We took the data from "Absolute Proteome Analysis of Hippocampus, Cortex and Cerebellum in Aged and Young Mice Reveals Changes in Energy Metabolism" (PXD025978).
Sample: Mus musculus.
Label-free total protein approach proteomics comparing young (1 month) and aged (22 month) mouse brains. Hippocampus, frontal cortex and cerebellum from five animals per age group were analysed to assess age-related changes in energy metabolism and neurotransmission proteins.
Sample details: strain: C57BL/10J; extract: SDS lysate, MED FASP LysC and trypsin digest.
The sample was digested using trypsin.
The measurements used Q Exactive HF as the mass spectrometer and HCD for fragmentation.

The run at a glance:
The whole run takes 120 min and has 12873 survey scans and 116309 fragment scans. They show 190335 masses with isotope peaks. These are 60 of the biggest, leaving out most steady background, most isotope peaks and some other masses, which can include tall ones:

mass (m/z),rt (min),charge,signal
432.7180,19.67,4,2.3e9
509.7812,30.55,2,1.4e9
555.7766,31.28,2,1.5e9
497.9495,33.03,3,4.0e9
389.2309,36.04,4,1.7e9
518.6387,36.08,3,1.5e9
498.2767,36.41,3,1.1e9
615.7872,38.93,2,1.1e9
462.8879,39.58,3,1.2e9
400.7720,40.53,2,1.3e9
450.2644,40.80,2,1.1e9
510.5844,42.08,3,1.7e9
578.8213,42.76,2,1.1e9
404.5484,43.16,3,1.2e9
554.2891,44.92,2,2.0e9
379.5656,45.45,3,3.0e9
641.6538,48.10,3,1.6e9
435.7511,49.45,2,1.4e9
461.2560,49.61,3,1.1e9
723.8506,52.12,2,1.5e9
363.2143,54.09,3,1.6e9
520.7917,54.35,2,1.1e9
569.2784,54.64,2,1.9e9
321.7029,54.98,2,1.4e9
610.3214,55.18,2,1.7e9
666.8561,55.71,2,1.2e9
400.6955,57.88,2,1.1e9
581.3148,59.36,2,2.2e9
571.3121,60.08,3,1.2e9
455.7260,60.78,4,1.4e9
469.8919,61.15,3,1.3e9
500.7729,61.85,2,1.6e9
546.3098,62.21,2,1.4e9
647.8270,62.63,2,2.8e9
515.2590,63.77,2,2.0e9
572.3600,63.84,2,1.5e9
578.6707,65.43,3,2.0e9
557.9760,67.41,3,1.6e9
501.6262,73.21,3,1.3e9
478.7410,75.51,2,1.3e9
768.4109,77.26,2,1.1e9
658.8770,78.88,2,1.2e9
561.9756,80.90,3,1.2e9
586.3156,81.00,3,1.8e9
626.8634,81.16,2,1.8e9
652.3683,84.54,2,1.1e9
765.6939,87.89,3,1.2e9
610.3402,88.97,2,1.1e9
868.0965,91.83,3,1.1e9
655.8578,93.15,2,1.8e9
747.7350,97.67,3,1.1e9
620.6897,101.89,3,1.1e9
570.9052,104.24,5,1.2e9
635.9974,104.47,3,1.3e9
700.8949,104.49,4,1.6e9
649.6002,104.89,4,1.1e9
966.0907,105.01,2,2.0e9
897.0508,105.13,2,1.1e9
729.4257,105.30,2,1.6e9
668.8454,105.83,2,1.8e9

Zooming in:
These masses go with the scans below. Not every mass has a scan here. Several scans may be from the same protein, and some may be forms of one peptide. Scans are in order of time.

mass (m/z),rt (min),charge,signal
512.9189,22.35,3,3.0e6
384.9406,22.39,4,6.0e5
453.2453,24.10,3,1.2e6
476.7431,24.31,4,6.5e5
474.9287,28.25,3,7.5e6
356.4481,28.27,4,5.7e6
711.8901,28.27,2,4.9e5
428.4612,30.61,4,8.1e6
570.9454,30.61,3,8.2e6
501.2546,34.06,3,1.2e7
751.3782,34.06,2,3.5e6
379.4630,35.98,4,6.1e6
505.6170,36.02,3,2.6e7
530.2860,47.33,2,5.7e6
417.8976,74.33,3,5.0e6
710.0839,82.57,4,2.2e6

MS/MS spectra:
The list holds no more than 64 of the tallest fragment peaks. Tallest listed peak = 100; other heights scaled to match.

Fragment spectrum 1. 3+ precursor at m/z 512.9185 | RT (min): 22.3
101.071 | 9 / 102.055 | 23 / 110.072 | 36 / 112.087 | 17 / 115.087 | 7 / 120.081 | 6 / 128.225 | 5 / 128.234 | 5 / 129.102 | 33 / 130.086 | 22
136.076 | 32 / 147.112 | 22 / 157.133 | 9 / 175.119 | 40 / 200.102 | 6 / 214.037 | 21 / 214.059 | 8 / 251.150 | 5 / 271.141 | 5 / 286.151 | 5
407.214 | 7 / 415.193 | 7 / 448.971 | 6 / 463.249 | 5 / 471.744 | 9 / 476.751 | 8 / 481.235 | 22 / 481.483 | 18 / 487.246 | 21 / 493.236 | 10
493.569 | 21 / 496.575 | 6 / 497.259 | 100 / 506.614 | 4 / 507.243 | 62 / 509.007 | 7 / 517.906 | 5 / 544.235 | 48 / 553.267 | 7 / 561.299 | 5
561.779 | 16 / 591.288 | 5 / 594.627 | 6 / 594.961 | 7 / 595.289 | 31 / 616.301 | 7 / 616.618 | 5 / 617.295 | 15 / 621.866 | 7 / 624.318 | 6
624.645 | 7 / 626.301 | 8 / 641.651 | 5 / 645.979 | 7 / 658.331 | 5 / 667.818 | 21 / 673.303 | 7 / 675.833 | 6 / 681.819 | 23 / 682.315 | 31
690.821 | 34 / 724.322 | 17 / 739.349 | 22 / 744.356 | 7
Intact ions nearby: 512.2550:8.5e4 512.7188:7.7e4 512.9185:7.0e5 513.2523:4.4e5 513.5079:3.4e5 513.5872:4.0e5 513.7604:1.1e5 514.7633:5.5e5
Interpretation: REEELREYQER (secure)
Source protein: Eukaryotic translation initiation factor 3 subunit A (Eif3a, P23116)
Peak identities: 175.119 (y_1), 724.322 (y_5), 497.259 (y_7(2+)), 561.779 (y_8(2+)), 626.301 (y_9(2+)), 690.821 (y_10(2+)), 286.151 (b_2), 415.193 (b_3), 544.235 (b_4), 407.214 (b_6(2+)), 553.267 (b_8(2+)), 617.295 (b_9(2+)), 681.819 (b_10(2+)), 682.315 (y_10-17(2+)), 673.303 (b_10-17(2+)), 507.243 (precursor-17(3+)), 101.071 (imm Q), 102.055 (imm E), 112.087 (imm R-17), 136.076 (imm Y)

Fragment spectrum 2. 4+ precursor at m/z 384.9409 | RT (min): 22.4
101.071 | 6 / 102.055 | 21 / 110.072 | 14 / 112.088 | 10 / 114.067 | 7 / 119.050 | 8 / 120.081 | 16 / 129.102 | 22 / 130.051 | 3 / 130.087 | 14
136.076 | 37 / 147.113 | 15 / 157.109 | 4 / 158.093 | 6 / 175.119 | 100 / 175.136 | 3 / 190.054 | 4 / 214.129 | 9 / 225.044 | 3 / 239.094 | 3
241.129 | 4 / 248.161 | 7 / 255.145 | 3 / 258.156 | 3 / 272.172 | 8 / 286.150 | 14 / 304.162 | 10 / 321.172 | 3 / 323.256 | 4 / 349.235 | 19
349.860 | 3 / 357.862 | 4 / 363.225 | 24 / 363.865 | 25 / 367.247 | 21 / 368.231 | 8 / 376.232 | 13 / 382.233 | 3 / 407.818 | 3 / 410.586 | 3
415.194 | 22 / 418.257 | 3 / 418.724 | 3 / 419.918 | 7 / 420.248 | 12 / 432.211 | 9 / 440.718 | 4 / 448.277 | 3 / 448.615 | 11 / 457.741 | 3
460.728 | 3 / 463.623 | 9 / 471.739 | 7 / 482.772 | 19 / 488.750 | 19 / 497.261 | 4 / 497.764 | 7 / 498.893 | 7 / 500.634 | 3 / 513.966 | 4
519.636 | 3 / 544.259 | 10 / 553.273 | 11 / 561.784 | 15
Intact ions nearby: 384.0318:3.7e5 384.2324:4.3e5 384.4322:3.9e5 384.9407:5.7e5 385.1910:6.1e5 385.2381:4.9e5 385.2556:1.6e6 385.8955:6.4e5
The same neutral mass as scan 1, at another charge and at about the same time. The peaks in common include scan 1's b_2, b_3, b_8(2+), y_1, y_7(2+) and y_8(2+).
Interpretation: REEELREYQER (secure)
Source protein: Eukaryotic translation initiation factor 3 subunit A (Eif3a, P23116)
Peak identities: 175.119 (y_1), 304.162 (y_2), 440.718 (y_6(2+)), 497.261 (y_7(2+)), 561.784 (y_8(2+)), 286.150 (b_2), 415.194 (b_3), 471.739 (b_7(2+)), 553.273 (b_8(2+)), 157.109 (y_1-18), 158.093 (y_1-17), 432.211 (y_6-17(2+)), 488.750 (y_7-17(2+)), 544.259 (b_8-18(2+)), 258.156 (a_2), 101.071 (imm Q), 102.055 (imm E), 112.088 (imm R-17), 136.076 (imm Y)

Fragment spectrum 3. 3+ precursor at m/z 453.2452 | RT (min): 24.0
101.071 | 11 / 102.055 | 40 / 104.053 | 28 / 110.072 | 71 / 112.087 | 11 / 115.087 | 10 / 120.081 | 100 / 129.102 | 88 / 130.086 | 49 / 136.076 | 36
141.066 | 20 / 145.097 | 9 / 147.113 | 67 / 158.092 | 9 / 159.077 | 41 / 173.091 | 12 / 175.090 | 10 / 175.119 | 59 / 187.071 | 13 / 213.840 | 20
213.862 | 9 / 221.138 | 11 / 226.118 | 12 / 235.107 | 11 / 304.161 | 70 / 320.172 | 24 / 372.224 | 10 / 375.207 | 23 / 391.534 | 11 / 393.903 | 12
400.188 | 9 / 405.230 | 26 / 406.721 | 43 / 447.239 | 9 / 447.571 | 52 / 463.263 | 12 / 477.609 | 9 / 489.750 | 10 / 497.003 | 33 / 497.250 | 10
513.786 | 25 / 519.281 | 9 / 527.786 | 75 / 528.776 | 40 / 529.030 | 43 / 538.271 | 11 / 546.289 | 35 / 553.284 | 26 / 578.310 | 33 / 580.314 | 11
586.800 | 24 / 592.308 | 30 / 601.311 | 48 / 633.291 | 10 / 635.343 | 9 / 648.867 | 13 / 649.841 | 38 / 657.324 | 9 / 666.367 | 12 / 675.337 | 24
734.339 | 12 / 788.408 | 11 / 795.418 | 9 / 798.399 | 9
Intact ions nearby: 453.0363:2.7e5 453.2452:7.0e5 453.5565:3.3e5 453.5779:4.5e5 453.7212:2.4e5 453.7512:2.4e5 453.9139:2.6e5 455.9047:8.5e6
Interpretation: RQRELEIEER (secure)
Source protein: Eukaryotic translation initiation factor 3 subunit A (Eif3a, P23116)
Peak identities: 175.119 (y_1), 304.161 (y_2), 546.289 (y_4), 675.337 (y_5), 788.408 (y_6), 601.311 (y_9(2+)), 221.138 (b_3(2+)), 406.721 (b_6(2+)), 463.263 (b_7(2+)), 527.786 (b_8(2+)), 592.308 (b_9(2+)), 158.092 (y_1-17), 657.324 (y_5-18), 528.776 (y_8-17(2+)), 553.284 (b_4-17), 666.367 (b_5-17), 795.418 (b_6-17), 519.281 (b_8-17(2+)), 447.239 (precursor-18(3+)), 447.571 (precursor-17(3+)), 101.071 (imm Q), 102.055 (imm E), 112.087 (imm R-17)

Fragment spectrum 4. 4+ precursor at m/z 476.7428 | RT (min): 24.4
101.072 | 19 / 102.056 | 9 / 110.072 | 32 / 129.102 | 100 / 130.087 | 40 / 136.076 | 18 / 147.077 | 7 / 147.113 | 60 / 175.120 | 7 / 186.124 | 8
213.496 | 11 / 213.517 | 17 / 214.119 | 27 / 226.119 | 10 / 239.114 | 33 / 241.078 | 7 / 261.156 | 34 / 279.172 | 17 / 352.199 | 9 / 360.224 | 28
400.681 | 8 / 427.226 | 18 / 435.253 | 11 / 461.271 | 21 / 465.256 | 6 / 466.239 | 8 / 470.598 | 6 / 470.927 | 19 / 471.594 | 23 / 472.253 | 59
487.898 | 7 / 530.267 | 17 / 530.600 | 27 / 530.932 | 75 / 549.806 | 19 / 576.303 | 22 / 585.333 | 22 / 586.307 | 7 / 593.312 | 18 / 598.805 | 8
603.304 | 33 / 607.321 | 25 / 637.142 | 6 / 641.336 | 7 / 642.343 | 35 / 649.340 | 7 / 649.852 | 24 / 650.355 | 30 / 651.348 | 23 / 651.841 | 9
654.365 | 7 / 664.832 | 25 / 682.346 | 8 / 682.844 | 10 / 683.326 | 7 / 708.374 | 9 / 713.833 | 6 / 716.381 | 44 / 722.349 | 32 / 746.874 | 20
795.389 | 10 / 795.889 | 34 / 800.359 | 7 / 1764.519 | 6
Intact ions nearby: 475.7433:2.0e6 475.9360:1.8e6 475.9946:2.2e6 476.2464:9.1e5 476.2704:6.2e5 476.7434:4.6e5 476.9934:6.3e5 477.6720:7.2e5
Interpretation: IRSDLQRTQDDDTVNK (secure)
Source protein: Inositol hexakisphosphate and diphosphoinositol-pentakisphosphate kinase 2 (Ppip5k2, Q6ZQB6)
Peak identities: 147.113 (y_1), 261.156 (y_2), 360.224 (y_3), 461.271 (y_4), 576.303 (y_5), 472.253 (b_4), 585.333 (b_5), 435.253 (b_7(2+)), 549.806 (b_9(2+)), 607.321 (b_10(2+)), 664.832 (b_11(2+)), 722.349 (b_12(2+)), 129.102 (y_1-18), 130.087 (y_1-17), 598.805 (b_10-17(2+)), 713.833 (b_12-17(2+)), 101.072 (imm Q)

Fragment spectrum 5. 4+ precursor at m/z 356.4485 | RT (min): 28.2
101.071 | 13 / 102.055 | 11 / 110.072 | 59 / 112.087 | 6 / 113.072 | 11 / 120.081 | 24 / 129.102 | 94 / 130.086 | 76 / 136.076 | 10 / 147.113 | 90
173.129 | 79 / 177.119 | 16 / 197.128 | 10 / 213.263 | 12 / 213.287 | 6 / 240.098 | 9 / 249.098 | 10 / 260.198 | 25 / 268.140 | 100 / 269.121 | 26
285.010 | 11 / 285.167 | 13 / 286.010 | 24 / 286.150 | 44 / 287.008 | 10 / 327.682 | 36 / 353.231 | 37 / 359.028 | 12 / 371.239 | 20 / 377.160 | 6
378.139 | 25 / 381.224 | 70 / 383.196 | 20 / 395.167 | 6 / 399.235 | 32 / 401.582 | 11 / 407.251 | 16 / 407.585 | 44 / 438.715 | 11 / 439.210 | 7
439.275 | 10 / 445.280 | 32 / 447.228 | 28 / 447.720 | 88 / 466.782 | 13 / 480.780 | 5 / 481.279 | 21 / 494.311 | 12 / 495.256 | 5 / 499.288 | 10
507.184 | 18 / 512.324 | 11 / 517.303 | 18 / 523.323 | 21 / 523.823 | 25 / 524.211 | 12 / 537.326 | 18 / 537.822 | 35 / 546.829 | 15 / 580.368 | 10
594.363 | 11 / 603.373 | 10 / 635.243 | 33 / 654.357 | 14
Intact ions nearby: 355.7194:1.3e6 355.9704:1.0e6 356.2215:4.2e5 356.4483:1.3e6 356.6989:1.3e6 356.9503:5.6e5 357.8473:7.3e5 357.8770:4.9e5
Interpretation: ERILQEHEQIK (secure)
Source protein: Eukaryotic translation initiation factor 3 subunit A (Eif3a, P23116)
Peak identities: 147.113 (y_1), 260.198 (y_2), 517.303 (y_4), 654.357 (y_5), 327.682 (y_5(2+)), 286.150 (b_2), 399.235 (b_3), 512.324 (b_4), 129.102 (y_1-18), 130.086 (y_1-17), 499.288 (y_4-18), 383.196 (y_6-18(2+)), 447.228 (y_7-18(2+)), 447.720 (y_7-17(2+)), 268.140 (b_2-18), 269.121 (b_2-17), 381.224 (b_3-18), 494.311 (b_4-18), 102.055 (a_1), 371.239 (a_3), 377.160 (QEH-18 internal), 395.167 (QEH internal), 524.211 (QEHE internal), 101.071 (imm Q), 110.072 (imm H), 112.087 (imm R-17)

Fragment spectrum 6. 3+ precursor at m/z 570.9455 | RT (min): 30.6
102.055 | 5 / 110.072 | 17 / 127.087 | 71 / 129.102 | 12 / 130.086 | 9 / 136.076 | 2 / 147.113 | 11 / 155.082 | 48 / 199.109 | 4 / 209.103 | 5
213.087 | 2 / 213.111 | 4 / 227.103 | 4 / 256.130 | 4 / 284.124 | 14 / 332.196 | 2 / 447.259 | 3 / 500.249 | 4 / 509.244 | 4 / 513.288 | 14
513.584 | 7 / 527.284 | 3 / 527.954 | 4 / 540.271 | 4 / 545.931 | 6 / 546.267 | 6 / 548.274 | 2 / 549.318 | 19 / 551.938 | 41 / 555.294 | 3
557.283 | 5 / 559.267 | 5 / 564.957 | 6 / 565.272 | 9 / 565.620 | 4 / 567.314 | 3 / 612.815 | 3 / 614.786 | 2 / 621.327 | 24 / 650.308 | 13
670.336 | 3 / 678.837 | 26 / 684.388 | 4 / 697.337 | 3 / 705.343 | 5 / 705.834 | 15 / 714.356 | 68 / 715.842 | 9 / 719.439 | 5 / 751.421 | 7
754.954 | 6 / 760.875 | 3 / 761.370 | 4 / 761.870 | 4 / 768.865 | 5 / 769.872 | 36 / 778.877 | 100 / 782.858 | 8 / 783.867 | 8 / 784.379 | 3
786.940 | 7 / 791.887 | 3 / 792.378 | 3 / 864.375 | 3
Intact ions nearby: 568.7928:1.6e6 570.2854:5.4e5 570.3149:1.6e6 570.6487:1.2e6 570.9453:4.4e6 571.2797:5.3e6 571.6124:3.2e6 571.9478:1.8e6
Interpretation: GPEADSEWRRGPPEK (secure)
Source protein: Eukaryotic translation initiation factor 3 subunit A (Eif3a, P23116)
Peak identities: 147.113 (y_1), 527.284 (y_5), 513.288 (y_8(2+)), 621.327 (y_10(2+)), 678.837 (y_11(2+)), 714.356 (y_12(2+)), 778.877 (y_13(2+)), 551.938 (y_14(3+)), 155.082 (b_2), 284.124 (b_3), 782.858 (b_14(2+)), 129.102 (y_1-18), 130.086 (y_1-17), 612.815 (y_10-17(2+)), 705.343 (y_12-18(2+)), 769.872 (y_13-18(2+)), 127.087 (a_2), 256.130 (a_3), 565.272 (precursor-17(3+)), 199.109 (PE-28 internal), 227.103 (PE internal), 102.055 (imm E)

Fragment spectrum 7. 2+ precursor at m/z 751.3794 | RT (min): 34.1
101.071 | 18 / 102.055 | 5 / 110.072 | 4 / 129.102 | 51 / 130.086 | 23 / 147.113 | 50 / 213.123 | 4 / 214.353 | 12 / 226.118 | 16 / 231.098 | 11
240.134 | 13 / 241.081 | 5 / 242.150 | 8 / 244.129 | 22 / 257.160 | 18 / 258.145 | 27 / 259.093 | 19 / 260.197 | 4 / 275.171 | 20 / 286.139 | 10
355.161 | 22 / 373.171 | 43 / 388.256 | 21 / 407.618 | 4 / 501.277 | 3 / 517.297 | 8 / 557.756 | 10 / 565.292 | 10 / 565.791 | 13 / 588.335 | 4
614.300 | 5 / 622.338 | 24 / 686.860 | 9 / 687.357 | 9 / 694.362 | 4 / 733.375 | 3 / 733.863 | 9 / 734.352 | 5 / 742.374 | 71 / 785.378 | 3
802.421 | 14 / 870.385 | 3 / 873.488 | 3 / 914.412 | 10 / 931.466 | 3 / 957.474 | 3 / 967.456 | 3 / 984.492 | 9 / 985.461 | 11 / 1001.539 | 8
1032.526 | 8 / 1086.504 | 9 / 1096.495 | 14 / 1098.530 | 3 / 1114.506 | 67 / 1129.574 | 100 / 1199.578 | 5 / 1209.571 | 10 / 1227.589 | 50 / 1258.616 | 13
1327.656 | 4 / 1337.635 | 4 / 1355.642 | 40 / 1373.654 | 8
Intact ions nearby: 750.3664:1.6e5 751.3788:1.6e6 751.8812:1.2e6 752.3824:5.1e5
Interpretation: EELEQREAELQK (secure)
Source protein: Eukaryotic translation initiation factor 3 subunit A (Eif3a, P23116)
Peak identities: 147.113 (y_1), 275.171 (y_2), 388.256 (y_3), 517.297 (y_4), 588.335 (y_5), 873.488 (y_7), 1001.539 (y_8), 501.277 (y_8(2+)), 565.791 (y_9(2+)), 622.338 (y_10(2+)), 686.860 (y_11(2+)), 259.093 (b_2), 785.378 (b_6), 914.412 (b_7), 985.461 (b_8), 1114.506 (b_9), 557.756 (b_9(2+)), 1227.589 (b_10), 614.300 (b_10(2+)), 1355.642 (b_11), 129.102 (y_1-18), 130.086 (y_1-17), 257.160 (y_2-18), 258.145 (y_2-17), 241.081 (b_2-18), 967.456 (b_8-18), 1096.495 (b_9-18), 1209.571 (b_10-18), 1337.635 (b_11-18), 102.055 (a_1), 231.098 (a_2), 1086.504 (a_9), 1327.656 (a_11), 742.374 (precursor-18(2+)), 242.150 (LQ internal), 101.071 (imm Q), 687.357 (y_11(2+) M+1)

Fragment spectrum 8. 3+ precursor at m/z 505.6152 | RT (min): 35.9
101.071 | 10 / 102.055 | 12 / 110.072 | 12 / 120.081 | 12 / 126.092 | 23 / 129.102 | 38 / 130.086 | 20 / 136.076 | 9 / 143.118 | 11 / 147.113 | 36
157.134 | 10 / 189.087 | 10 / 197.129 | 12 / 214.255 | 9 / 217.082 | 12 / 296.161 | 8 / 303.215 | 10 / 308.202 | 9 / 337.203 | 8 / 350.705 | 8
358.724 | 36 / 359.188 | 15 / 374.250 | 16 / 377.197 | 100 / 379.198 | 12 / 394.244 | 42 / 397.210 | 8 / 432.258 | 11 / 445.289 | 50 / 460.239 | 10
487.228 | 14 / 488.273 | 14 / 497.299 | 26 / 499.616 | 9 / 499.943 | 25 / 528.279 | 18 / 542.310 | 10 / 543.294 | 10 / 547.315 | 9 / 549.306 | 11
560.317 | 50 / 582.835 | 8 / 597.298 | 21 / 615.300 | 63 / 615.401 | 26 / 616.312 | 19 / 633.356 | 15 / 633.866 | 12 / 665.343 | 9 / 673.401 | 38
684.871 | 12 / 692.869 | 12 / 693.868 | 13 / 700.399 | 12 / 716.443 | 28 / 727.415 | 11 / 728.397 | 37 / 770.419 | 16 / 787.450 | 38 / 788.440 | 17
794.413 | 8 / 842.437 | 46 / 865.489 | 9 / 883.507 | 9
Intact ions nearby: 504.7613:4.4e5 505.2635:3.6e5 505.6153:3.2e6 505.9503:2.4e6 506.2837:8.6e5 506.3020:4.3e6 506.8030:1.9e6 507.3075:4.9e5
Interpretation: ERLESLNIQREK (secure)
Source protein: Eukaryotic translation initiation factor 3 subunit A (Eif3a, P23116)
Peak identities: 147.113 (y_1), 432.258 (y_3), 560.317 (y_4), 673.401 (y_5), 337.203 (y_5(2+)), 787.450 (y_6), 528.279 (b_4), 728.397 (b_6), 842.437 (b_7), 684.871 (b_11(2+)), 129.102 (y_1-18), 130.086 (y_1-17), 542.310 (y_4-18), 543.294 (y_4-17), 770.419 (y_6-17), 883.507 (y_7-17), 597.298 (b_5-18), 102.055 (a_1), 700.399 (a_6), 499.616 (precursor-18(3+)), 499.943 (precursor-17(3+)), 101.071 (imm Q)

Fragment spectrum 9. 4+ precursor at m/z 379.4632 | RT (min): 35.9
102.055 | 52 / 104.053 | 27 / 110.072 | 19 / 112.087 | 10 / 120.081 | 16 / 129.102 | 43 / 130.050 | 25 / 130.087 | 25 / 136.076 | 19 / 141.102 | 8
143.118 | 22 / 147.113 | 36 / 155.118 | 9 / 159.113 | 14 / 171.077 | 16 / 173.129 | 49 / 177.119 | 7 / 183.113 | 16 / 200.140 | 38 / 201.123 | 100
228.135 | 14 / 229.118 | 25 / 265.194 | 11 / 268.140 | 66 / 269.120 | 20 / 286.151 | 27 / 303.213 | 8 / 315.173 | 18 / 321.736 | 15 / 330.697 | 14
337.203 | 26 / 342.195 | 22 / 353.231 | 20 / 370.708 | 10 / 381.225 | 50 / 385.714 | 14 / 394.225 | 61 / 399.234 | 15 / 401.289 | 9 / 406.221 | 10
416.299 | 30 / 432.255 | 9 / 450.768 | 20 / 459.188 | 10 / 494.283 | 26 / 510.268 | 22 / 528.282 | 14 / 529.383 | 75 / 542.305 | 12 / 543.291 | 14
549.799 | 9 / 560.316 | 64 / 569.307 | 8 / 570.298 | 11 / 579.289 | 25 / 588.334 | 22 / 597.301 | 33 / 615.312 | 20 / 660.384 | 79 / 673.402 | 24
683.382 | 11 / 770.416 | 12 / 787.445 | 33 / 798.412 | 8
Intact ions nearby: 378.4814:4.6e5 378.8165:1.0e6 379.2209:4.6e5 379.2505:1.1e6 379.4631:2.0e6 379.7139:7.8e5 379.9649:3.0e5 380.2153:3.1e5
The same neutral mass as scan 8, at another charge and at about the same time. The peaks in common include that scan's b_4, y_1, y_3, y_4, y_5, y_5(2+) and y_6.
Interpretation: ERLESLNIQREK (secure)
Source protein: Eukaryotic translation initiation factor 3 subunit A (Eif3a, P23116)
Peak identities: 147.113 (y_1), 432.255 (y_3), 560.316 (y_4), 673.402 (y_5), 337.203 (y_5(2+)), 787.445 (y_6), 394.225 (y_6(2+)), 450.768 (y_7(2+)), 494.283 (y_8(2+)), 286.151 (b_2), 399.234 (b_3), 528.282 (b_4), 615.312 (b_5), 129.102 (y_1-18), 130.087 (y_1-17), 542.305 (y_4-18), 543.291 (y_4-17), 770.416 (y_6-17), 385.714 (y_6-17(2+)), 549.799 (y_9-18(2+)), 268.140 (b_2-18), 269.120 (b_2-17), 381.225 (b_3-18), 510.268 (b_4-18), 597.301 (b_5-18), 102.055 (a_1), 173.129 (SL-28 internal), 183.113 (SL-18 internal), 200.140 (LN-28 internal), 201.123 (SL internal), 228.135 (LN internal), 112.087 (imm R-17)

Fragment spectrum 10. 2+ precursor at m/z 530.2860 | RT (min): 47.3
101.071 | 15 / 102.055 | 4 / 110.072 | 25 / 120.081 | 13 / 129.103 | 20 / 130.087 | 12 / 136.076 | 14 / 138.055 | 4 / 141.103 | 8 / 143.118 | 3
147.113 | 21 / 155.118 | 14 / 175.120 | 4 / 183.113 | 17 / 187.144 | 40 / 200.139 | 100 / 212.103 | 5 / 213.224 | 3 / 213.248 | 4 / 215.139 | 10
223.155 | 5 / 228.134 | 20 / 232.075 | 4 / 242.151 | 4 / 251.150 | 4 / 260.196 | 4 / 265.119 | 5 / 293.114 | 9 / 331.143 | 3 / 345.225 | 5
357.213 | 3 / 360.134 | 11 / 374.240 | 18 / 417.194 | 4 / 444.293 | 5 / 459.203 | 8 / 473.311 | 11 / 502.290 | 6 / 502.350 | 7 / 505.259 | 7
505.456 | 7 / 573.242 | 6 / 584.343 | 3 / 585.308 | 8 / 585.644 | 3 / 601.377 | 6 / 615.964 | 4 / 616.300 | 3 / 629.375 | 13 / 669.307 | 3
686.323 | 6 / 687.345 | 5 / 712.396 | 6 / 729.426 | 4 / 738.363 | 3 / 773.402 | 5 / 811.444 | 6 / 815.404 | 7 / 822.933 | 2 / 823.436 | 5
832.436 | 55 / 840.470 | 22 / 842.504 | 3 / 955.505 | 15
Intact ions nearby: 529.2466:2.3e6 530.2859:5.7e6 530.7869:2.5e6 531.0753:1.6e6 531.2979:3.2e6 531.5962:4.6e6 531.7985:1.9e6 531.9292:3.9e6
Interpretation: NICQQVNIK (secure)
Source protein: Eukaryotic translation initiation factor 3 subunit A (Eif3a, P23116)
Peak identities: 147.113 (y_1), 260.196 (y_2), 374.240 (y_3), 473.311 (y_4), 729.426 (y_6), 832.436 (y_7), 228.134 (b_2), 331.143 (b_3), 459.203 (b_4), 686.323 (b_6), 129.103 (y_1-18), 130.087 (y_1-17), 357.213 (y_3-17), 584.343 (y_5-17), 712.396 (y_6-17), 815.404 (y_7-17), 669.307 (b_6-17), 200.139 (a_2), 232.075 (CQ internal), 360.134 (CQQ internal), 101.071 (imm Q)

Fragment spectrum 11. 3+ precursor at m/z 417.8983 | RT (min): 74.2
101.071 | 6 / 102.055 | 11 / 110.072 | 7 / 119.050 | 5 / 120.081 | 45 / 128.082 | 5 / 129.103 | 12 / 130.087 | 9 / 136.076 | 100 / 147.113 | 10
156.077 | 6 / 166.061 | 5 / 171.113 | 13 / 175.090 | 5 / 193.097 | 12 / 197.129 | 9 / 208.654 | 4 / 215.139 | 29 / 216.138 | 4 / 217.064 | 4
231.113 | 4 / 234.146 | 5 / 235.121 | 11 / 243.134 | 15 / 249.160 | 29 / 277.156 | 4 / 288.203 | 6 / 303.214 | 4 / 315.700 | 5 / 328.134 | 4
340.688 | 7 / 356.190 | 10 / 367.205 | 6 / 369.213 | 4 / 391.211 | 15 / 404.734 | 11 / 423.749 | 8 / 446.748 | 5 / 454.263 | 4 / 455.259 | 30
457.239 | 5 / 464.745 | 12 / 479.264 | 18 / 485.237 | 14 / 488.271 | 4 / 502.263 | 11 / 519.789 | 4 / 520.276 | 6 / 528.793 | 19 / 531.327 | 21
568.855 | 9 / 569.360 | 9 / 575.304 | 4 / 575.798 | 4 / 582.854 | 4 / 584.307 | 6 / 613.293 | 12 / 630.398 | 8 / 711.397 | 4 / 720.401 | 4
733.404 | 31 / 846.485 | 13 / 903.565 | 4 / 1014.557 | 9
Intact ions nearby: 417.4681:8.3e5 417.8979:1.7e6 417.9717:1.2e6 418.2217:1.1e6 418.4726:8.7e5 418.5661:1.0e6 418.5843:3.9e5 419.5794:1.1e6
Interpretation: YLELCVDLRK (secure)
Source protein: Eukaryotic translation initiation factor 3 subunit A (Eif3a, P23116)
Peak identities: 147.113 (y_1), 303.214 (y_2), 208.654 (y_3(2+)), 531.327 (y_4), 630.398 (y_5), 315.700 (y_5(2+)), 733.404 (y_6), 367.205 (y_6(2+)), 846.485 (y_7), 423.749 (y_7(2+)), 488.271 (y_8(2+)), 277.156 (b_2), 129.103 (y_1-18), 130.087 (y_1-17), 479.264 (y_8-18(2+)), 249.160 (a_2), 102.055 (imm E), 136.076 (imm Y)

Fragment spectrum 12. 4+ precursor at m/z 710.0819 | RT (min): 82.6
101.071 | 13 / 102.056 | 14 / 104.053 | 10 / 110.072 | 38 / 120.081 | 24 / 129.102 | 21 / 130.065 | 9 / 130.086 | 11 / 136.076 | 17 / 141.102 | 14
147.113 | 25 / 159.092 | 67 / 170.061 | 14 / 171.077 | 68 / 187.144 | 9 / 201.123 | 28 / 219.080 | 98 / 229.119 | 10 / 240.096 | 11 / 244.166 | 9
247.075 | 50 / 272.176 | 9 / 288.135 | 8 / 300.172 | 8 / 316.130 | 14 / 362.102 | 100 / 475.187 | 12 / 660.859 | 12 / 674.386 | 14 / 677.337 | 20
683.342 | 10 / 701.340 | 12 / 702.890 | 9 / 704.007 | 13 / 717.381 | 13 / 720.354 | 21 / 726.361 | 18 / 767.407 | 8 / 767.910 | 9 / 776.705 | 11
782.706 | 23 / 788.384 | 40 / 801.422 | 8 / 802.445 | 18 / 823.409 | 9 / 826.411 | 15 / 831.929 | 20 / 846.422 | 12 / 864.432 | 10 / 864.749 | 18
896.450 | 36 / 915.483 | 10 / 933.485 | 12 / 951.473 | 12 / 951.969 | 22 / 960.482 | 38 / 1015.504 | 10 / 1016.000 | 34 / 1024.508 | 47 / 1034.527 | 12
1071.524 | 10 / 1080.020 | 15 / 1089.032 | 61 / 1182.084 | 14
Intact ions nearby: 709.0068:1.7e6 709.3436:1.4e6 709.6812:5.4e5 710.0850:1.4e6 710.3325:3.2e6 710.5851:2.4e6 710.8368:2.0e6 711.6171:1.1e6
Interpretation: DMDLWEQQEEERITTMQLEREK (secure)
Source protein: Eukaryotic translation initiation factor 3 subunit A (Eif3a, P23116)
Peak identities: 147.113 (y_1), 674.386 (y_5), 802.445 (y_6), 933.485 (y_7), 1034.527 (y_8), 702.890 (y_11(2+)), 767.407 (y_12(2+)), 831.929 (y_13(2+)), 896.450 (y_14(2+)), 960.482 (y_15(2+)), 1024.508 (y_16(2+)), 683.342 (y_16(3+)), 1089.032 (y_17(2+)), 726.361 (y_17(3+)), 1182.084 (y_18(2+)), 788.384 (y_18(3+)), 864.432 (y_20(3+)), 247.075 (b_2), 362.102 (b_3), 475.187 (b_4), 129.102 (y_1-18), 130.086 (y_1-17), 130.065 (y_2-17(2+)), 915.483 (y_7-18), 823.409 (y_13-17(2+)), 951.473 (y_15-18(2+)), 951.969 (y_15-17(2+)), 1015.504 (y_16-18(2+)), 1016.000 (y_16-17(2+)), 1080.020 (y_17-18(2+)), 219.080 (a_2), 201.123 (DL-28 internal), 229.119 (DL internal), 272.176 (LW-28 internal), 288.135 (WE-28 internal), 300.172 (LW internal), 316.130 (WE internal), 101.071 (imm Q), 102.056 (imm E), 104.053 (imm M), 159.092 (imm W), 767.910 (y_12(2+) M+1)

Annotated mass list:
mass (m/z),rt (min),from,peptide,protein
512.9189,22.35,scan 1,REEELREYQER,Eif3a
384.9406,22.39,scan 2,REEELREYQER,Eif3a
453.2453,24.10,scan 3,RQRELEIEER,Eif3a
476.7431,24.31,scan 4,IRSDLQRTQDDDTVNK,Ppip5k2
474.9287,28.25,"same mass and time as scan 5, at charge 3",ERILQEHEQIK,Eif3a
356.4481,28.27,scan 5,ERILQEHEQIK,Eif3a
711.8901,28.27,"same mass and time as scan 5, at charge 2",ERILQEHEQIK,Eif3a
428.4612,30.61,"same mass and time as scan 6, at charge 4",GPEADSEWRRGPPEK,Eif3a
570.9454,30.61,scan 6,GPEADSEWRRGPPEK,Eif3a
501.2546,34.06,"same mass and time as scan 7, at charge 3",EELEQREAELQK,Eif3a
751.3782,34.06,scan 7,EELEQREAELQK,Eif3a
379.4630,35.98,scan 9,ERLESLNIQREK,Eif3a
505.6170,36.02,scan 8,ERLESLNIQREK,Eif3a
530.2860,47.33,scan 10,NICQQVNIK,Eif3a
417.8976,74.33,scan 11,YLELCVDLRK,Eif3a
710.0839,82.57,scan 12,DMDLWEQQEEERITTMQLEREK,Eif3a

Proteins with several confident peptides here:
- Scans 1, 2, 3, 5, 6, 7, 8, 9, 10, 11 and 12: 9 peptides of Eukaryotic translation initiation factor 3 subunit A (Eif3a, P23116). These scans cover residues 54-63, 76-84, 580-603, 622-632, 721-742, 837-847, 859-868 and 902-916 of its 1344 residues.